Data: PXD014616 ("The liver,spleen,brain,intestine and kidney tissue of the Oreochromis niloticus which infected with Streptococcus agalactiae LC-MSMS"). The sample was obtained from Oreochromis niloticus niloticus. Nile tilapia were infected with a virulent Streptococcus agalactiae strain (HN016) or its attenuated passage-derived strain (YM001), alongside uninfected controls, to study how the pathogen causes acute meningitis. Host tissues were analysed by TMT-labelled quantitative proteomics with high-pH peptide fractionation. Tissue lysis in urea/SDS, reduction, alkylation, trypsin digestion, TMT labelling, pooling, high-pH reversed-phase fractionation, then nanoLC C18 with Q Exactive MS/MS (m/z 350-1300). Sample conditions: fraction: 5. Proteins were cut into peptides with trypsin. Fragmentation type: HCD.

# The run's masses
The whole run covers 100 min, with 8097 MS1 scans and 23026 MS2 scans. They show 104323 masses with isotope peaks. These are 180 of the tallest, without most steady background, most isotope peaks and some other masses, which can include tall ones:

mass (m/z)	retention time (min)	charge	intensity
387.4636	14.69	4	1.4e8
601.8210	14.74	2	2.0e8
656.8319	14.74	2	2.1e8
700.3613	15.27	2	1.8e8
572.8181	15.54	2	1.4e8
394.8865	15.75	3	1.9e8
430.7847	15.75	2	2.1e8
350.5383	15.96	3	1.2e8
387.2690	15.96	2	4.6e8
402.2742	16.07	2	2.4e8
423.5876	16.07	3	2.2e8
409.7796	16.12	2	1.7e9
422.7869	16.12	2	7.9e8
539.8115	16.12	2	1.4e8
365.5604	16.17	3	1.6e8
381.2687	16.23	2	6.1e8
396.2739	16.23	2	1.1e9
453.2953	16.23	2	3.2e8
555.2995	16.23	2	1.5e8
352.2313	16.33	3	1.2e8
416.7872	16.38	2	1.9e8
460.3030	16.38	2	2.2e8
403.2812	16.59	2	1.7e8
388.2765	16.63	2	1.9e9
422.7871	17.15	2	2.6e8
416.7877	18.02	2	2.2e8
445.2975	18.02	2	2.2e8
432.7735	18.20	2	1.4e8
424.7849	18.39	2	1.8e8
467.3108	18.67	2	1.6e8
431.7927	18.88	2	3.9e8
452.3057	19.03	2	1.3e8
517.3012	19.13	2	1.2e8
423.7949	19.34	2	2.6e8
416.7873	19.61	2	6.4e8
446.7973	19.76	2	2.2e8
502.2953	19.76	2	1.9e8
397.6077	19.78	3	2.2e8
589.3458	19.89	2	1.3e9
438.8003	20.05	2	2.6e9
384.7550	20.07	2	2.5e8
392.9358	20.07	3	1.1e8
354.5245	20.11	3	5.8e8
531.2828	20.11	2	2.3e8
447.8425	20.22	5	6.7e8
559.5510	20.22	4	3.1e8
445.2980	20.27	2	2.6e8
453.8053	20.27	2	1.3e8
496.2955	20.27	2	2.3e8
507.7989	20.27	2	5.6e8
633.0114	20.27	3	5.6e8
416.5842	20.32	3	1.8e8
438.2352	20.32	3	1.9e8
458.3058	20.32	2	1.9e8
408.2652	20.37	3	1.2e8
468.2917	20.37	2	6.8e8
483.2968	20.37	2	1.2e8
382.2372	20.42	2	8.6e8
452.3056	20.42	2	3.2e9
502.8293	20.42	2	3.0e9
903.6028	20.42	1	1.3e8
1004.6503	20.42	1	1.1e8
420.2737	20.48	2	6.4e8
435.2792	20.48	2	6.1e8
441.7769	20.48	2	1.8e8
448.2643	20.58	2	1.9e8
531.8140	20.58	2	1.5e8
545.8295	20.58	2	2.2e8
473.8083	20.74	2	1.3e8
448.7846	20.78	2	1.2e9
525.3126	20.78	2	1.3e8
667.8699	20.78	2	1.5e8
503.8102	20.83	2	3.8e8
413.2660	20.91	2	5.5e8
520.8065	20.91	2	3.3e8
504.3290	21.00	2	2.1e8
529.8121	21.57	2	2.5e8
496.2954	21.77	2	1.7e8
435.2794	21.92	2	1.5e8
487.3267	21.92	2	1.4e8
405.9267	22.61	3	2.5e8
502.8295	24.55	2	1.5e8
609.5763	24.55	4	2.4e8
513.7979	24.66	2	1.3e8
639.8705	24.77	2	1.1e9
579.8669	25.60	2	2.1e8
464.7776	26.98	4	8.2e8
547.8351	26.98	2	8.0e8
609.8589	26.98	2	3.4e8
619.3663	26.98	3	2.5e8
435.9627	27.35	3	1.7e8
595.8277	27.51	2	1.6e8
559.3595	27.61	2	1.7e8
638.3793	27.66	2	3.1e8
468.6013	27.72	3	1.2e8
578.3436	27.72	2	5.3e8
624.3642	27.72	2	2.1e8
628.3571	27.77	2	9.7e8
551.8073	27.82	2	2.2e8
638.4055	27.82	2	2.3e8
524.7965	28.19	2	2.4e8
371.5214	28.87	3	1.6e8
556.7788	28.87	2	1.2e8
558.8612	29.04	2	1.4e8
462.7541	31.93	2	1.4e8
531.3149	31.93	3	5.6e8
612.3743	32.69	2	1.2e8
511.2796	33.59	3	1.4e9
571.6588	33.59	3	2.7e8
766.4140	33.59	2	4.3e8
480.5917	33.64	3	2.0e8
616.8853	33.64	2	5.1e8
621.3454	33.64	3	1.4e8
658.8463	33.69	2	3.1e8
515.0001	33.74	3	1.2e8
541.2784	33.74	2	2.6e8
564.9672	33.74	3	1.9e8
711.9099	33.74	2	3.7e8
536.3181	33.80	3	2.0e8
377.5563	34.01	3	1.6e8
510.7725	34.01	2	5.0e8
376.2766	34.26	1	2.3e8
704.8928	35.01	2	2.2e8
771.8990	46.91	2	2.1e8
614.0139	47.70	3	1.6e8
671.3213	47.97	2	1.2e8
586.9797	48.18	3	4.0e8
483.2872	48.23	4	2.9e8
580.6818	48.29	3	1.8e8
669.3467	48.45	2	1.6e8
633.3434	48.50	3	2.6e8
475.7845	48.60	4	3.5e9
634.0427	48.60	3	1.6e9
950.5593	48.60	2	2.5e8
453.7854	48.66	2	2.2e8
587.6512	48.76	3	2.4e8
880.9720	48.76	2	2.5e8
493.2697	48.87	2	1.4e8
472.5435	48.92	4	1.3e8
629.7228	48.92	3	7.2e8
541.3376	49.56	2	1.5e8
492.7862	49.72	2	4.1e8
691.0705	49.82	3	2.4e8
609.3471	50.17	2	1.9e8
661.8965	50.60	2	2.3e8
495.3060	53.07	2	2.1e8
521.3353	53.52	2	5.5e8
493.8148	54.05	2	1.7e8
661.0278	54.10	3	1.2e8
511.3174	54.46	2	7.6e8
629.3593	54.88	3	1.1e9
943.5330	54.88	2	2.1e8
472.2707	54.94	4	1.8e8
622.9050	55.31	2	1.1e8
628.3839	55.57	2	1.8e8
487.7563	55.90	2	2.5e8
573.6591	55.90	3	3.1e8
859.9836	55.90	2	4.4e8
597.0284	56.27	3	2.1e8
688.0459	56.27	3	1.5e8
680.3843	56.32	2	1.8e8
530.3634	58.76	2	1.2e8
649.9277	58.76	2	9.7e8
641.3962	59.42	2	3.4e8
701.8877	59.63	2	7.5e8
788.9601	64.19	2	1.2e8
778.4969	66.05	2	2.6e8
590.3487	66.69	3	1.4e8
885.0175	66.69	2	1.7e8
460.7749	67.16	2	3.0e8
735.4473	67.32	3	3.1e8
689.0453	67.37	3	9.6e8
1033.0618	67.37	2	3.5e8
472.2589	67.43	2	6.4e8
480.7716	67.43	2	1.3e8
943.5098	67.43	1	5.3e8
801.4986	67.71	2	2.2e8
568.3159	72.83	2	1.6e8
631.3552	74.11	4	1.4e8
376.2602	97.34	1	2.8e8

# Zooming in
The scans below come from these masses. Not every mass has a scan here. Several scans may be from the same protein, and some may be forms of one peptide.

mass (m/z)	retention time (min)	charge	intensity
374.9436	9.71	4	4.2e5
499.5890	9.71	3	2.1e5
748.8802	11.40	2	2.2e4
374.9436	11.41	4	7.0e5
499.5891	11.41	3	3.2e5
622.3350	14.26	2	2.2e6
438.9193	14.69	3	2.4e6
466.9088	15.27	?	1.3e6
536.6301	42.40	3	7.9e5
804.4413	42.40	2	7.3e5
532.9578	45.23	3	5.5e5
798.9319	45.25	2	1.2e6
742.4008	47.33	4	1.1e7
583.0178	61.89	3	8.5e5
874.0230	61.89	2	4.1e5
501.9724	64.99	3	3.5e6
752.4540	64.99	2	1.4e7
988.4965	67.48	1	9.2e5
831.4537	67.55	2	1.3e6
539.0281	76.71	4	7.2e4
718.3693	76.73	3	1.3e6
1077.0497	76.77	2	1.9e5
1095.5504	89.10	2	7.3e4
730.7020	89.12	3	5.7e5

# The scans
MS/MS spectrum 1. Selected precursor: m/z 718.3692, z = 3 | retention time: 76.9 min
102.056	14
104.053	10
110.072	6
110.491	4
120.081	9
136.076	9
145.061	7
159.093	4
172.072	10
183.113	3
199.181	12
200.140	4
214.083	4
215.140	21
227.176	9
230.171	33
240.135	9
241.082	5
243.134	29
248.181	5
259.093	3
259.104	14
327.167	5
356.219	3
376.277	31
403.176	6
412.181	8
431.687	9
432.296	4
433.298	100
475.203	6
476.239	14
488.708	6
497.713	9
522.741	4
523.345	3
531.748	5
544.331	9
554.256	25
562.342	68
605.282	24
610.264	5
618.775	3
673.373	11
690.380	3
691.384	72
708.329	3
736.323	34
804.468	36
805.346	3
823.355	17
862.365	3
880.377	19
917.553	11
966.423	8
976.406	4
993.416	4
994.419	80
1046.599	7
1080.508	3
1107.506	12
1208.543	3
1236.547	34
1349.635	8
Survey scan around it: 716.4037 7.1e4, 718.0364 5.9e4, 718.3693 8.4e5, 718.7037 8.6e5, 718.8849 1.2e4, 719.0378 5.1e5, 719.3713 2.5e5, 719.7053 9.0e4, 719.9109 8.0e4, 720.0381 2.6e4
First choice: [TMT6plex]-MDEMSGNIELLEEGK[TMT6plex], probability 99%
Source protein: Myosin, heavy chain 11a, smooth muscle (MYH11, A0A669CGZ8)
Annotation: E immonium = 102.056; M immonium = 104.053; internal SG = 145.061; internal GN = 172.072; internal LL-CO = 199.181; internal IE-CO = 215.140; internal LL = 227.176; intact tag = 230.171; internal EE-H2O = 241.082; internal IE = 243.134; internal EE = 259.093; internal SGN = 259.104; internal IEL = 356.219; y1 = 376.277; y2 = 433.298; b2 = 476.239; y3-H2O = 544.331; y3 = 562.342; b3 = 605.282; y4-H2O = 673.373; y4 = 691.384; a4 = 708.329; b4 = 736.323; y5 = 804.468; b5-H2O = 805.346; b5 = 823.355; b6-H2O = 862.365; b6 = 880.377; y6 = 917.553; a7 = 966.423; b7-H2O = 976.406; b7 = 994.419; y7 = 1046.599; b8 = 1107.506; b9 = 1236.547; b10 = 1349.635

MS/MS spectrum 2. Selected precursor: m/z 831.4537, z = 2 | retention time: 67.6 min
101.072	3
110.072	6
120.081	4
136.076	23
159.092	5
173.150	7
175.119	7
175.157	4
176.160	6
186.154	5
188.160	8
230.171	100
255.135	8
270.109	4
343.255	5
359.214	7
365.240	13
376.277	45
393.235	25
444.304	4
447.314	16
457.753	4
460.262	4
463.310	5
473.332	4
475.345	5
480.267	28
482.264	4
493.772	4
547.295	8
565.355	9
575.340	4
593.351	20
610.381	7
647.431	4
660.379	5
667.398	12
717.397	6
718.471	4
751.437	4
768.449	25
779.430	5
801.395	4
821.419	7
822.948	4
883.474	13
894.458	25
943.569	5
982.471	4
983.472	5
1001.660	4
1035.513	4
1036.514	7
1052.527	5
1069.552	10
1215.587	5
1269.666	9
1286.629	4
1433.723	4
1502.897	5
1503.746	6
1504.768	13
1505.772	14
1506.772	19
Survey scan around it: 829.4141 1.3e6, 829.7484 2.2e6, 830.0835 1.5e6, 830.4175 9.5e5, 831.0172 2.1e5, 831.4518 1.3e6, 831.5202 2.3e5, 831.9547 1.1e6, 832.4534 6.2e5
First choice: [TMT6plex]-YSLWDTGYAK[TMT6plex], probability 99%
Source protein: Dolichyl-diphosphooligosaccharide--protein glycosyltransferase subunit STT3B (STT3B, I3KUG5)
Annotation: Y immonium = 136.076; W immonium = 159.092; intact tag = 230.171; a1 = 365.240; y1 = 376.277; b1 = 393.235; y2 = 447.314; b2 = 480.267; a3 = 565.355; b3-H2O = 575.340; b3 = 593.351; y3 = 610.381; y4 = 667.398; a4 = 751.437; y5 = 768.449; b4 = 779.430; y6 = 883.474; b5 = 894.458; b7 = 1052.527; y7 = 1069.552; b8 = 1215.587; y9 = 1269.666; b9 = 1286.629

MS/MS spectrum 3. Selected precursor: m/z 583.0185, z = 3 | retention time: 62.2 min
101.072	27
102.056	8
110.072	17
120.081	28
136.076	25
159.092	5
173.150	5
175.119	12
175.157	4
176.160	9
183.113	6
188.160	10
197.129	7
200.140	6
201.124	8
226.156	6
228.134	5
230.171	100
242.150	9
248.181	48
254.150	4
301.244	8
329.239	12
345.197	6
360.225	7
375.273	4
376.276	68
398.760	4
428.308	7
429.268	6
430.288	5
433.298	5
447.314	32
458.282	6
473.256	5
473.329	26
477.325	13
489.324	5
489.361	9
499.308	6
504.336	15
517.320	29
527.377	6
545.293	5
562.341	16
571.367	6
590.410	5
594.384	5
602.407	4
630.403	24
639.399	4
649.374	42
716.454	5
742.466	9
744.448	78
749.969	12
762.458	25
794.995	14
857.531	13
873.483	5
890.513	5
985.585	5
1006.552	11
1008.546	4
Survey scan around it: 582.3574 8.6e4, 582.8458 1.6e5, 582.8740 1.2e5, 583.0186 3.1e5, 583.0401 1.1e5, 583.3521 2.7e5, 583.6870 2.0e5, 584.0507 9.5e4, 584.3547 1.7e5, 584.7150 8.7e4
First choice: [TMT6plex]-VSTLNIQLSDAK[TMT6plex], probability 99%
Source protein: Myosin, heavy chain 11a, smooth muscle (MYH11, A0A669CGZ8)
Annotation: Q immonium = 101.072; internal LS-H2O = 183.113; internal LN-CO = 200.140; internal LS = 201.124; internal LN = 228.134; intact tag = 230.171; internal IQ = 242.150; a1 = 301.244; b1 = 329.239; y1 = 376.276; y2-NH3 = 430.288; y2 = 447.314; a3 = 489.324; b3-H2O = 499.308; b3 = 517.320; y3 = 562.341; a4 = 602.407; b4 = 630.403; y4 = 649.374; a5 = 716.454; b5 = 744.448; y5 = 762.458; b6 = 857.531; y6-NH3 = 873.483; y6 = 890.513; b7 = 985.585

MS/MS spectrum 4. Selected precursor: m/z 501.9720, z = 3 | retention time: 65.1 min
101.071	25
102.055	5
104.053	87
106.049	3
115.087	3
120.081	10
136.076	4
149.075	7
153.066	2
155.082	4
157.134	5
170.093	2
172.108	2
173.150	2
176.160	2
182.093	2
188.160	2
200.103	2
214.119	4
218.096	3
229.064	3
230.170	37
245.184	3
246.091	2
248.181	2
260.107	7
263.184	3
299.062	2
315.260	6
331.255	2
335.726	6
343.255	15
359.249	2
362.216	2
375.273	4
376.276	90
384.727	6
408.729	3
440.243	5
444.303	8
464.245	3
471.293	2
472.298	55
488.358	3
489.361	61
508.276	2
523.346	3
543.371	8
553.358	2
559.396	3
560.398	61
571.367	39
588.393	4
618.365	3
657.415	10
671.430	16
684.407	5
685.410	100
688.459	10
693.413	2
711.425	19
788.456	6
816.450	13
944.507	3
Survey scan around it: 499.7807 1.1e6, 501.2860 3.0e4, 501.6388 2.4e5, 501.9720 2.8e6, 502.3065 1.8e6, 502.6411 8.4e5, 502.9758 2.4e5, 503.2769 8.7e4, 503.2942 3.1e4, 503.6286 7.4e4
First choice: [TMT6plex]-LEVNMQALK[TMT6plex], probability 99%
Source protein: Myosin, heavy chain 11a, smooth muscle (MYH11, A0A669CGZ8)
Annotation: Q immonium = 101.071; E immonium = 102.055; M immonium = 104.053; internal QA-CO = 172.108; internal QA = 200.103; internal VN = 214.119; internal NM-CO = 218.096; intact tag = 230.170; y2^2 = 245.184; internal NM = 246.091; internal MQ = 260.107; a1 = 315.260; b1 = 343.255; y1-NH3 = 359.249; y1 = 376.276; a2 = 444.303; b2 = 472.298; y2 = 489.361; a3 = 543.371; b3-H2O = 553.358; y3 = 560.398; b3 = 571.367; a4 = 657.415; y4-NH3 = 671.430; b4 = 685.410; y4 = 688.459; a5 = 788.456; b5 = 816.450; b6 = 944.507

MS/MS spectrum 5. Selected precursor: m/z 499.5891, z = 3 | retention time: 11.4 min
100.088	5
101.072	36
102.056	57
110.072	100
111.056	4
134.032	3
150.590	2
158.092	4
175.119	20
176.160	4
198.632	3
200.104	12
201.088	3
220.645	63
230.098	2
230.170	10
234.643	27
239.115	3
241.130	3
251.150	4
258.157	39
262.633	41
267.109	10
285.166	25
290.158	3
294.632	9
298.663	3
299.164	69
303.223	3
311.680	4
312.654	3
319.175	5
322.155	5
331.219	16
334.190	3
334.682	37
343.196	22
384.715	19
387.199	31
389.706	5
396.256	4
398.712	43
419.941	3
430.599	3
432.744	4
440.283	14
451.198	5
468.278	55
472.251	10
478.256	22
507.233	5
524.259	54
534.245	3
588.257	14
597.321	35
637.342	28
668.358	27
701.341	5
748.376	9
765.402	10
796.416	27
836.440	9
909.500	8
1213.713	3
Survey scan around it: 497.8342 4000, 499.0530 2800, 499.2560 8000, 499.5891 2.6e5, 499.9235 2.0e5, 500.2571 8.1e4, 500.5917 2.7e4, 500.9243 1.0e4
First choice: [TMT6plex]-THEAQIHEM[Oxidation]R, probability 99%
Source protein: Myosin, heavy chain 11a, smooth muscle (MYH11, A0A669CGZ8)
Annotation: Q immonium = 101.072; E immonium = 102.056; H immonium = 110.072; y1-NH3 = 158.092; y1 = 175.119; internal AQ = 200.104; internal EA = 201.088; intact tag = 230.170; b2^2 = 234.643; internal HE-CO = 239.115; internal IH = 251.150; y2-CH4SO = 258.157; y4-CH4SO^2 = 262.633; internal HE = 267.109; b3-H2O^2 = 290.158; y4^2 = 294.632; b3^2 = 299.164; a1 = 303.223; y2 = 322.155; b1 = 331.219; b4^2 = 334.682; y3-CH4SO = 387.199; b5-H2O^2 = 389.706; b5^2 = 398.712; a2 = 440.283; y3 = 451.198; b2 = 468.278; precursor-CH4SO^3 = 478.256; y4-CH4SO = 524.259; y4 = 588.257; b3 = 597.321; y5-CH4SO = 637.342; b4 = 668.358; y5 = 701.341; y6-CH4SO = 765.402; b5 = 796.416; y7-CH4SO = 836.440; b6 = 909.500

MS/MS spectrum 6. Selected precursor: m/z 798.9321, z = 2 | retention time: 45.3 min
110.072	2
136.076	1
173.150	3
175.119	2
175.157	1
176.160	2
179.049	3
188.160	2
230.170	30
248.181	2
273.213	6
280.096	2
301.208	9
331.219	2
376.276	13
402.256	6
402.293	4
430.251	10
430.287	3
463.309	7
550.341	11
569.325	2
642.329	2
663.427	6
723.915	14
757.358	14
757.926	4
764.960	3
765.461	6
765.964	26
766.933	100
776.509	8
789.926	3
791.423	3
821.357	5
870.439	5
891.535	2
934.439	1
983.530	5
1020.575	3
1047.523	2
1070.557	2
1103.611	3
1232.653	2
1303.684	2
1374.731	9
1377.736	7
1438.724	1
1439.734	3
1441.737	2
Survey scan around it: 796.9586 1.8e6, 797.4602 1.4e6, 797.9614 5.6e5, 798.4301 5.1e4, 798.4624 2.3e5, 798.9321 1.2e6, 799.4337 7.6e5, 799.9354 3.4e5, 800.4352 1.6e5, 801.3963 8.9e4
First choice: [TMT6plex]-AEM[Oxidation]EDLISSK[TMT6plex], probability 99%
Source protein: Myosin, heavy chain 11a, smooth muscle (MYH11, A0A669CGZ8)
Annotation: intact tag = 230.170; a1 = 273.213; b1 = 301.208; y1 = 376.276; a2 = 402.256; b2 = 430.251; y2 = 463.309; y3 = 550.341; b4-CH4SO = 642.329; y4 = 663.427; b5-CH4SO = 757.358; precursor-CH4SO^2 = 766.933; y5 = 776.509; precursor-H2O^2 = 789.926; b5 = 821.357; b6-CH4SO = 870.439; y6 = 891.535; b6 = 934.439; b7-CH4SO = 983.530; y7 = 1020.575; b7 = 1047.523; b8-CH4SO = 1070.557; y8-CH4SO = 1103.611; y9-CH4SO = 1232.653

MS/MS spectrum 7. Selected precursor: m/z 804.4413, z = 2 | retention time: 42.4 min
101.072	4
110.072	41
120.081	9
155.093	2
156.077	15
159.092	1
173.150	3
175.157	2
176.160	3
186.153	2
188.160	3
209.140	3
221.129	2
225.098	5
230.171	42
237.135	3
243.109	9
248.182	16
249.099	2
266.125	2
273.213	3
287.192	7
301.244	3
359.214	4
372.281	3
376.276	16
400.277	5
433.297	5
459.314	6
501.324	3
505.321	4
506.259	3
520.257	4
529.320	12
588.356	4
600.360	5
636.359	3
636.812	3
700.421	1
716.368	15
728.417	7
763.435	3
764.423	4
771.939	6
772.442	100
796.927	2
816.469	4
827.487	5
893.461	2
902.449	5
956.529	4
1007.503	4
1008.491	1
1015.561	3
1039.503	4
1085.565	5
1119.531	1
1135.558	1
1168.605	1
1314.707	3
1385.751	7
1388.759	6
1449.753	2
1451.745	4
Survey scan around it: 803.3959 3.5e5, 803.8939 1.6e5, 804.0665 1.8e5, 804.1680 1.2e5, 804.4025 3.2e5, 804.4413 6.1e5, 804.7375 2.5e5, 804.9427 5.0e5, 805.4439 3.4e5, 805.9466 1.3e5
First choice: [TMT6plex]-GLEAQVEEM[Oxidation]K[TMT6plex], probability 99%
Source protein: Myosin, heavy chain 11a, smooth muscle (MYH11, A0A669CGZ8)
Annotation: Q immonium = 101.072; intact tag = 230.171; b1 = 287.192; a2 = 372.281; y1 = 376.276; b2 = 400.277; y2-CH4SO = 459.314; a3 = 501.324; b3 = 529.320; y3-CH4SO = 588.356; b4 = 600.360; a5 = 700.421; b5 = 728.417; precursor-CH4SO^2 = 772.442; y5-CH4SO = 816.469; b6 = 827.487; b7 = 956.529; y7-CH4SO = 1015.561; b8 = 1085.565; b9-CH4SO = 1168.605
Probable second peptide in the scan: [TMT6plex]-ELEDWHVHQNEQMEK[TMT6plex]/3 at m/z 804.07, with y2 = 505.321; y3 = 636.359; b4 = 716.368; y4 = 764.423; y5 = 893.461; b5 = 902.449; y6 = 1007.503; b6 = 1039.503

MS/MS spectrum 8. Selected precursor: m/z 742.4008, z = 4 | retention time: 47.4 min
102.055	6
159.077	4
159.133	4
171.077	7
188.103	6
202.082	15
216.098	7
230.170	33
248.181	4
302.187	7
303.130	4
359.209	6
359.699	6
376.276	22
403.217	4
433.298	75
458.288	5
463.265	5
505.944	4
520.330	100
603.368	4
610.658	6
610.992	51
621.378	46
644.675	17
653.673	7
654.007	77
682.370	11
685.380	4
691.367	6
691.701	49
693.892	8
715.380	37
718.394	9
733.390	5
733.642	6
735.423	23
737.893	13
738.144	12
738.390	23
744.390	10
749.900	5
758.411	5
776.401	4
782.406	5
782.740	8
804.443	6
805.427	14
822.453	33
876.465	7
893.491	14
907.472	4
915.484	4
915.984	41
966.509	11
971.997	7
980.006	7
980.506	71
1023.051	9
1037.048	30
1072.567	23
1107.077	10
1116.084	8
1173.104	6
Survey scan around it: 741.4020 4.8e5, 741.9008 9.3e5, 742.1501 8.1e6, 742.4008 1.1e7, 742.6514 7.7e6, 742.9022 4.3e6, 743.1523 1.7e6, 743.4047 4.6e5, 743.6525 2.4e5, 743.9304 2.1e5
First choice: [TMT6plex]-K[TMT6plex]QAEAERDELSDELASNTSGK[TMT6plex] selected as M+1, probability 99%
Source protein: Myosin, heavy chain 11a, smooth muscle (MYH11, A0A669CGZ8)
Annotation: E immonium = 102.055; internal AS = 159.077; internal NT-CO = 188.103; internal SN = 202.082; internal NT = 216.098; intact tag = 230.170; y4-H2O^2 = 302.187; internal SNT = 303.130; y5-H2O^2 = 359.209; y5-NH3^2 = 359.699; y1 = 376.276; y6-NH3^2 = 403.217; y2 = 433.298; b4^2 = 458.288; b9^3 = 505.944; y3 = 520.330; y4-H2O = 603.368; b12^3 = 610.992; y4 = 621.378; b13^3 = 654.007; b8-NH3^2 = 685.380; b14^3 = 691.701; b8^2 = 693.892; b15^3 = 715.380; y5-NH3 = 718.394; y5 = 735.423; precursor-NH3^4 = 737.893; precursor-NH3^4 iso1 = 738.144; precursor-NH3^4 iso2 = 738.390; b16^3 = 744.390; b9-NH3^2 = 749.900; b9^2 = 758.411; b17^3 = 782.406; b17^3 iso1 = 782.740; y6-H2O = 804.443; y6-NH3 = 805.427; y6 = 822.453; y7-NH3 = 876.465; y7 = 893.491; b12-NH3^2 = 907.472; b12^2 = 915.984; b13-NH3^2 = 971.997; b13^2 = 980.506; b14^2 = 1037.048; b15^2 = 1072.567; b16-H2O^2 = 1107.077; b16^2 = 1116.084; b17^2 = 1173.104

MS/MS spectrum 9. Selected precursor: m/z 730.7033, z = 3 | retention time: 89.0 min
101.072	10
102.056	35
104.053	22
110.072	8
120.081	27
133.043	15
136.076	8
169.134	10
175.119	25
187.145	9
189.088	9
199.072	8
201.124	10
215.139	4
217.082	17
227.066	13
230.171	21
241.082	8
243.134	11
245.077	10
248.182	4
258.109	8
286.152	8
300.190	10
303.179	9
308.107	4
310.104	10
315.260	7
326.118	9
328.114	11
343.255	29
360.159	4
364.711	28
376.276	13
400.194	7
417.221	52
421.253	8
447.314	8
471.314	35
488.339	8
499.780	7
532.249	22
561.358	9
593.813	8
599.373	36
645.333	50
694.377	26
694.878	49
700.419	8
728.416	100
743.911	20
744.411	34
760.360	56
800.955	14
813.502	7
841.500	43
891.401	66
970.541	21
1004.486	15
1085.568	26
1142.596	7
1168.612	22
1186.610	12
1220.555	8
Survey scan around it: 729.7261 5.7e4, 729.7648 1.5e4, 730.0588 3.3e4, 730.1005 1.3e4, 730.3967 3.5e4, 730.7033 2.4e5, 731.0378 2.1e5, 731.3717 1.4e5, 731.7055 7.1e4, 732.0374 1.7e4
First choice: [TMT6plex]-LQQELEDTLMDLDNQR, probability 99%
Source protein: Myosin, heavy chain 11a, smooth muscle (MYH11, A0A669CGZ8)
Annotation: Q immonium = 101.072; E immonium = 102.056; M immonium = 104.053; y1 = 175.119; internal TL-CO = 187.145; internal DT-CO = 189.088; internal DT-H2O = 199.072; internal TL = 215.139; internal DT = 217.082; internal ED-H2O = 227.066; intact tag = 230.171; internal EL = 243.134; internal ED = 245.077; internal QE = 258.109; y2-NH3 = 286.152; y2 = 303.179; a1 = 315.260; b1 = 343.255; internal LMD = 360.159; y3-NH3 = 400.194; y3 = 417.221; b2 = 471.314; y4 = 532.249; b3 = 599.373; y5 = 645.333; a4 = 700.419; b4 = 728.416; y6 = 760.360; a5 = 813.502; b5 = 841.500; y7 = 891.401; b6 = 970.541; y8 = 1004.486; b7 = 1085.568; b8-H2O = 1168.612; b8 = 1186.610; y10 = 1220.555

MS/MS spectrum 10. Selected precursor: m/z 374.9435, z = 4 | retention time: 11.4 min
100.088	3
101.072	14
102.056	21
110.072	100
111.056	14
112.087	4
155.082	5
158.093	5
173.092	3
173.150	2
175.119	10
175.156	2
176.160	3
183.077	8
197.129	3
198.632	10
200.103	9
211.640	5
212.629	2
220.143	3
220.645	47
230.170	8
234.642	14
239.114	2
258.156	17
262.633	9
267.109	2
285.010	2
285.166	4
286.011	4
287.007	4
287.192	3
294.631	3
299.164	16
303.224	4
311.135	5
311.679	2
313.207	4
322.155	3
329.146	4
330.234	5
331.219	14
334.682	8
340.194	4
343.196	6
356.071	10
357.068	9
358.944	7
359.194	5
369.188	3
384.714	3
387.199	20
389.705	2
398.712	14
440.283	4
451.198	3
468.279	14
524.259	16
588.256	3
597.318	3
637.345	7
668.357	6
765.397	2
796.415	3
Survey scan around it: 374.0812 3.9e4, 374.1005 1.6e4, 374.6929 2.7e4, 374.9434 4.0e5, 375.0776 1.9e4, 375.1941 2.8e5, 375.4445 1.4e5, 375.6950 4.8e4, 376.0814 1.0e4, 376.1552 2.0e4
Same neutral mass as scan 5, in a different charge state and at about the same time. Shared peaks include scan 5's b4^2, b5, b5^2, y1, y2, y3, y4 and y4^2.
First choice: [TMT6plex]-THEAQIHEM[Oxidation]R, probability 99%
Source protein: Myosin, heavy chain 11a, smooth muscle (MYH11, A0A669CGZ8)
Annotation: Q immonium = 101.072; E immonium = 102.056; H immonium = 110.072; R-NH3 immonium = 112.087; y1-NH3 = 158.093; y1 = 175.119; internal AQ = 200.103; intact tag = 230.170; b2^2 = 234.642; internal HE-CO = 239.114; y2-CH4SO = 258.156; y4-CH4SO^2 = 262.633; internal HE = 267.109; y4^2 = 294.631; b3^2 = 299.164; a1 = 303.224; internal EAQ-H2O = 311.135; y2 = 322.155; internal EAQ = 329.146; b1 = 331.219; b4^2 = 334.682; precursor-CH4SO^4 = 358.944; precursor-CH4SO^4 iso1 = 359.194; y3-CH4SO = 387.199; b5-H2O^2 = 389.705; b5^2 = 398.712; a2 = 440.283; y3 = 451.198; b2 = 468.279; y4-CH4SO = 524.259; y4 = 588.256; b3 = 597.318; y5-CH4SO = 637.345; b4 = 668.357; y6-CH4SO = 765.397; b5 = 796.415

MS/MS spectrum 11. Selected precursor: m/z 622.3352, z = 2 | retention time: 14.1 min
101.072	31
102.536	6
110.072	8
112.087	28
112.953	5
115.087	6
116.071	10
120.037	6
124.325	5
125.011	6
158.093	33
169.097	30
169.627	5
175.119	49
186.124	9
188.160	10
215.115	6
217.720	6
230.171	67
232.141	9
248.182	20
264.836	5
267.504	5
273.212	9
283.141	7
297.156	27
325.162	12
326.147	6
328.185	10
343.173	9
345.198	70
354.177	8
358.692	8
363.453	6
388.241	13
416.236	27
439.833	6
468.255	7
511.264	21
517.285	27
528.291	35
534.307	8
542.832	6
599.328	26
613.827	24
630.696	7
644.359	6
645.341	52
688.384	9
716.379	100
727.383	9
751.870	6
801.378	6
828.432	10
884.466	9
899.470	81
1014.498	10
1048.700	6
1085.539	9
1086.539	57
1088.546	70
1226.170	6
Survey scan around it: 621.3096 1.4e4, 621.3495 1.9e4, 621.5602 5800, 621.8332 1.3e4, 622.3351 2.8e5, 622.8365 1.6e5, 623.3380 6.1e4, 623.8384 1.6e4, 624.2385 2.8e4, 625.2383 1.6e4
First choice: [TMT6plex]-DATQAPAQGR, probability 99%
Source protein: Mitotic deacetylase associated SANT domain protein a (MIDEAS, I3JFN3)
Annotation: Q immonium = 101.072; R-NH3 immonium = 112.087; y1-NH3 = 158.093; internal AP = 169.097; y1 = 175.119; y2-NH3 = 215.115; intact tag = 230.171; y2 = 232.141; internal QAP = 297.156; y3-NH3 = 343.173; b1 = 345.198; internal PAQG = 354.177; a2 = 388.241; b2 = 416.236; y5-NH3 = 511.264; b3 = 517.285; y5 = 528.291; y6 = 599.328; precursor-NH3^2 = 613.827; b4 = 645.341; a5 = 688.384; b5 = 716.379; y7 = 727.383; y8 = 828.432; b7 = 884.466; y9 = 899.470

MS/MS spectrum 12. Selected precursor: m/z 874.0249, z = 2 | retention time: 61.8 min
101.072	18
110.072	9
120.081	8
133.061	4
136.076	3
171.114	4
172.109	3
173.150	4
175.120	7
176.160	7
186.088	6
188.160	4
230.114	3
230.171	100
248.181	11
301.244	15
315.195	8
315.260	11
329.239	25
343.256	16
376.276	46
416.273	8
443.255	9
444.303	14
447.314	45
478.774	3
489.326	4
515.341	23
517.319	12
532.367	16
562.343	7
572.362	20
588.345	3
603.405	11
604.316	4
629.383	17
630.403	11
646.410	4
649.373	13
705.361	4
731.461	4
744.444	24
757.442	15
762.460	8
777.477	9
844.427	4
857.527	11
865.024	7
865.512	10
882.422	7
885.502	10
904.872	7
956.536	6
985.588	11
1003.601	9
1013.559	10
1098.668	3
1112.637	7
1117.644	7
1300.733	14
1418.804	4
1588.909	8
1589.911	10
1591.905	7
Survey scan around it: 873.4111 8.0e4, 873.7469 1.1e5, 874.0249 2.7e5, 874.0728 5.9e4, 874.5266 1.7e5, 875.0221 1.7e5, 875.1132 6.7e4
The same neutral mass as scan 3, at another charge and at about the same time. Recurring here: scan 3's b5, b6, b7, y1, y2, y3, y4 and y5.
First choice: [TMT6plex]-VSTLNIQLSDAK[TMT6plex], probability 99%
Source protein: Myosin, heavy chain 11a, smooth muscle (MYH11, A0A669CGZ8)
Annotation: Q immonium = 101.072; intact tag = 230.171; a1 = 301.244; b1 = 329.239; y1 = 376.276; b2 = 416.273; y2 = 447.314; a3 = 489.326; b3 = 517.319; y3 = 562.343; b4 = 630.403; y4 = 649.373; b5 = 744.444; y5 = 762.460; b6 = 857.527; precursor-H2O^2 = 865.024; precursor-NH3^2 = 865.512; b7 = 985.588; y7 = 1003.601; b8 = 1098.668; y8 = 1117.644; b10 = 1300.733; y11 = 1418.804

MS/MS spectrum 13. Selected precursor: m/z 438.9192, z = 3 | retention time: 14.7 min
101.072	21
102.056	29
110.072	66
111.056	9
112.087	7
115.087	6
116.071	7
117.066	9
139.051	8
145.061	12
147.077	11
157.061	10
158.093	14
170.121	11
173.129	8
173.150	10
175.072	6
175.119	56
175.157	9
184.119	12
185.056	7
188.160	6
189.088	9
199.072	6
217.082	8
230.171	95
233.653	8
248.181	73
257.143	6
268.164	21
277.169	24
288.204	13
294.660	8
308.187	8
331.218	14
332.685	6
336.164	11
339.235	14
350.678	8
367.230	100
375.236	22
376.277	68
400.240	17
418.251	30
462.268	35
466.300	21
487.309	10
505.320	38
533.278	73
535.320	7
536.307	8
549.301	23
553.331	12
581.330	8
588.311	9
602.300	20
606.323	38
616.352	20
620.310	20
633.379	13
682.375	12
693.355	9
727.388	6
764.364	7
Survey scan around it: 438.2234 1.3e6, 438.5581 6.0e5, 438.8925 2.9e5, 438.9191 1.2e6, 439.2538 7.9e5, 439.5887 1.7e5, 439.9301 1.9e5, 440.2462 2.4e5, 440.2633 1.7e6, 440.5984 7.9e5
First choice: [TMT6plex]-HVSEQEK[TMT6plex], probability 99%
Source protein: Dolichyl-diphosphooligosaccharide--protein glycosyltransferase subunit STT3B (STT3B, I3KUG5)
Annotation: Q immonium = 101.072; E immonium = 102.056; H immonium = 110.072; b1^2 = 184.119; intact tag = 230.171; b2^2 = 233.653; b3-H2O^2 = 268.164; b3^2 = 277.169; y3-H2O^2 = 308.187; b4-H2O^2 = 332.685; a1 = 339.235; b1 = 367.230; y1 = 376.277; b2 = 466.300; y2-H2O = 487.309; y2 = 505.320; b3-H2O = 535.320; b3 = 553.331; y3-NH3 = 616.352; y3 = 633.379; b4 = 682.375

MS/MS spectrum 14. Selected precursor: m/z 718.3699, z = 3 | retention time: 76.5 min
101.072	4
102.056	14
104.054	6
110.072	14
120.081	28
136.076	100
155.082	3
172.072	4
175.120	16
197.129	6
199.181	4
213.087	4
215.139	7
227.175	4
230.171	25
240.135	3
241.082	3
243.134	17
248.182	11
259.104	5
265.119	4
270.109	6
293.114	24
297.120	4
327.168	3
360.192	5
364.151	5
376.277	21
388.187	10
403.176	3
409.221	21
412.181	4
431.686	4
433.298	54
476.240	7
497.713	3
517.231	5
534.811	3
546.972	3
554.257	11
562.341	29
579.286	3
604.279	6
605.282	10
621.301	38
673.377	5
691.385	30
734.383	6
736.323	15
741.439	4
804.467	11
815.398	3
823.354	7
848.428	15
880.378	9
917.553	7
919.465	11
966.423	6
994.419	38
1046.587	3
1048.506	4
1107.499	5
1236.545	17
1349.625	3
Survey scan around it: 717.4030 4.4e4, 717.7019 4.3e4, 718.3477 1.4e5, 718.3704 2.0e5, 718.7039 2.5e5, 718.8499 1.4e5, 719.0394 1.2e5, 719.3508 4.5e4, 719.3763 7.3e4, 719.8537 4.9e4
Same precursor as scan 1 and at about the same time. Shared peaks include that scan's b10, y1, y2, y3, y4, y5, y6 and y7.
First choice: [TMT6plex]-MDEMSGNIELLEEGK[TMT6plex], probability 99%
Source protein: Myosin, heavy chain 11a, smooth muscle (MYH11, A0A669CGZ8)
Annotation: E immonium = 102.056; M immonium = 104.054; intact tag = 230.171; internal SGN = 259.104; y1 = 376.277; y2 = 433.298; b2 = 476.240; y3 = 562.341; b3 = 605.282; y4-H2O = 673.377; y4 = 691.385; b4 = 736.323; y5 = 804.467; b5 = 823.354; b6 = 880.378; y6 = 917.553; a7 = 966.423; b7 = 994.419; y7 = 1046.587; b8 = 1107.499; b9 = 1236.545; b10 = 1349.625

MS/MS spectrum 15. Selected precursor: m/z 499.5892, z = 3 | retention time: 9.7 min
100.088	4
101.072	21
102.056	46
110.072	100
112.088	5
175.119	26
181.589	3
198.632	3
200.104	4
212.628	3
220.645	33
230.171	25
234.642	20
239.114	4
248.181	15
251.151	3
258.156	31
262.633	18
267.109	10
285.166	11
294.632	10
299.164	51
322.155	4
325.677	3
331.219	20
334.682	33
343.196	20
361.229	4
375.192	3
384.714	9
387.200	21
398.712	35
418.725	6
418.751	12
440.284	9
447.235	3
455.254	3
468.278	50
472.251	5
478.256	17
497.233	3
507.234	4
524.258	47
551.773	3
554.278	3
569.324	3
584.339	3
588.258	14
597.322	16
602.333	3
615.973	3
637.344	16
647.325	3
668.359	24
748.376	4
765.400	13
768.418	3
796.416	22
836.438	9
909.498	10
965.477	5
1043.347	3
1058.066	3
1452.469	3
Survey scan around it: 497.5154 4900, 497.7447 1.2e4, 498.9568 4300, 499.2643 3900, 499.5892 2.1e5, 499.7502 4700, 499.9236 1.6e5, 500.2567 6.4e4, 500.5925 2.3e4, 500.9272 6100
Same precursor as scan 5, but 2 min earlier. The peaks in common include that scan's b4^2, b5, b5^2, b6, y1, y2, y4 and y4^2.
First choice: [TMT6plex]-THEAQIHEM[Oxidation]R, probability 99%
Source protein: Myosin, heavy chain 11a, smooth muscle (MYH11, A0A669CGZ8)
Annotation: Q immonium = 101.072; E immonium = 102.056; H immonium = 110.072; R-NH3 immonium = 112.088; y1 = 175.119; internal AQ = 200.104; intact tag = 230.171; b2^2 = 234.642; internal HE-CO = 239.114; internal IH = 251.151; y2-CH4SO = 258.156; y4-CH4SO^2 = 262.633; internal HE = 267.109; y4^2 = 294.632; b3^2 = 299.164; y2 = 322.155; b4-H2O^2 = 325.677; b1 = 331.219; b4^2 = 334.682; y3-CH4SO = 387.200; b5^2 = 398.712; a2 = 440.284; b6^2 = 455.254; b2 = 468.278; precursor-CH4SO^3 = 478.256; y4-CH4SO = 524.258; a3 = 569.324; y4 = 588.258; b3 = 597.322; y5-CH4SO = 637.344; b4 = 668.359; y6-CH4SO = 765.400; a5 = 768.418; b5 = 796.416; y7-CH4SO = 836.438; b6 = 909.498; y8-CH4SO = 965.477

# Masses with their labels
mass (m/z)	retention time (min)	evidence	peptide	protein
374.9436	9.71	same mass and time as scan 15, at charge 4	[TMT6plex]-THEAQIHEM[Oxidation]R	MYH11
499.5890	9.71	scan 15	[TMT6plex]-THEAQIHEM[Oxidation]R	MYH11
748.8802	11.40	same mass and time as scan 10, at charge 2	[TMT6plex]-THEAQIHEM[Oxidation]R	MYH11
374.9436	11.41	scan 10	[TMT6plex]-THEAQIHEM[Oxidation]R	MYH11
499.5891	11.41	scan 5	[TMT6plex]-THEAQIHEM[Oxidation]R	MYH11
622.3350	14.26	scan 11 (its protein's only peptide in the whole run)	[TMT6plex]-DATQAPAQGR	MIDEAS (rests on one peptide)
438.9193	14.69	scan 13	[TMT6plex]-HVSEQEK[TMT6plex]	STT3B
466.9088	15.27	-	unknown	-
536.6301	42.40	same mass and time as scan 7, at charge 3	[TMT6plex]-GLEAQVEEM[Oxidation]K[TMT6plex]	MYH11
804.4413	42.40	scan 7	[TMT6plex]-GLEAQVEEM[Oxidation]K[TMT6plex]	MYH11
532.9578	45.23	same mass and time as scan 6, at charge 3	[TMT6plex]-AEM[Oxidation]EDLISSK[TMT6plex]	MYH11
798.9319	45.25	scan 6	[TMT6plex]-AEM[Oxidation]EDLISSK[TMT6plex]	MYH11
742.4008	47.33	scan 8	[TMT6plex]-K[TMT6plex]QAEAERDELSDELASNTSGK[TMT6plex] selected as M+1	MYH11
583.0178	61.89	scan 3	[TMT6plex]-VSTLNIQLSDAK[TMT6plex]	MYH11
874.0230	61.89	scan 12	[TMT6plex]-VSTLNIQLSDAK[TMT6plex]	MYH11
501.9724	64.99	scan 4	[TMT6plex]-LEVNMQALK[TMT6plex]	MYH11
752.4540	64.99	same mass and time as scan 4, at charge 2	[TMT6plex]-LEVNMQALK[TMT6plex]	MYH11
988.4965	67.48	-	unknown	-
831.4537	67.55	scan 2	[TMT6plex]-YSLWDTGYAK[TMT6plex]	STT3B
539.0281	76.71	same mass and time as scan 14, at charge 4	[TMT6plex]-MDEMSGNIELLEEGK[TMT6plex]	MYH11
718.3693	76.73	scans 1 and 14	[TMT6plex]-MDEMSGNIELLEEGK[TMT6plex]	MYH11
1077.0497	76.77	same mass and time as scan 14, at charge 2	[TMT6plex]-MDEMSGNIELLEEGK[TMT6plex]	MYH11
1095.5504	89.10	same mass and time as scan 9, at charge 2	[TMT6plex]-LQQELEDTLMDLDNQR	MYH11
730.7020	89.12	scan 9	[TMT6plex]-LQQELEDTLMDLDNQR	MYH11

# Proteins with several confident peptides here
- Scans 1, 3, 4, 5, 6, 7, 8, 9, 10, 12, 14 and 15: 8 peptides of Myosin, heavy chain 11a, smooth muscle (MYH11, A0A669CGZ8). These scans cover residues 1196-1205, 1373-1384, 1387-1401, 1432-1447, 1518-1527, 1543-1552, 1572-1580 and 1711-1731 of its 1978 residues.
- Scans 2 and 13: 2 peptides of Dolichyl-diphosphooligosaccharide--protein glycosyltransferase subunit STT3B (STT3B, I3KUG5). These scans cover residues 367-376 and 502-508 of its 804 residues.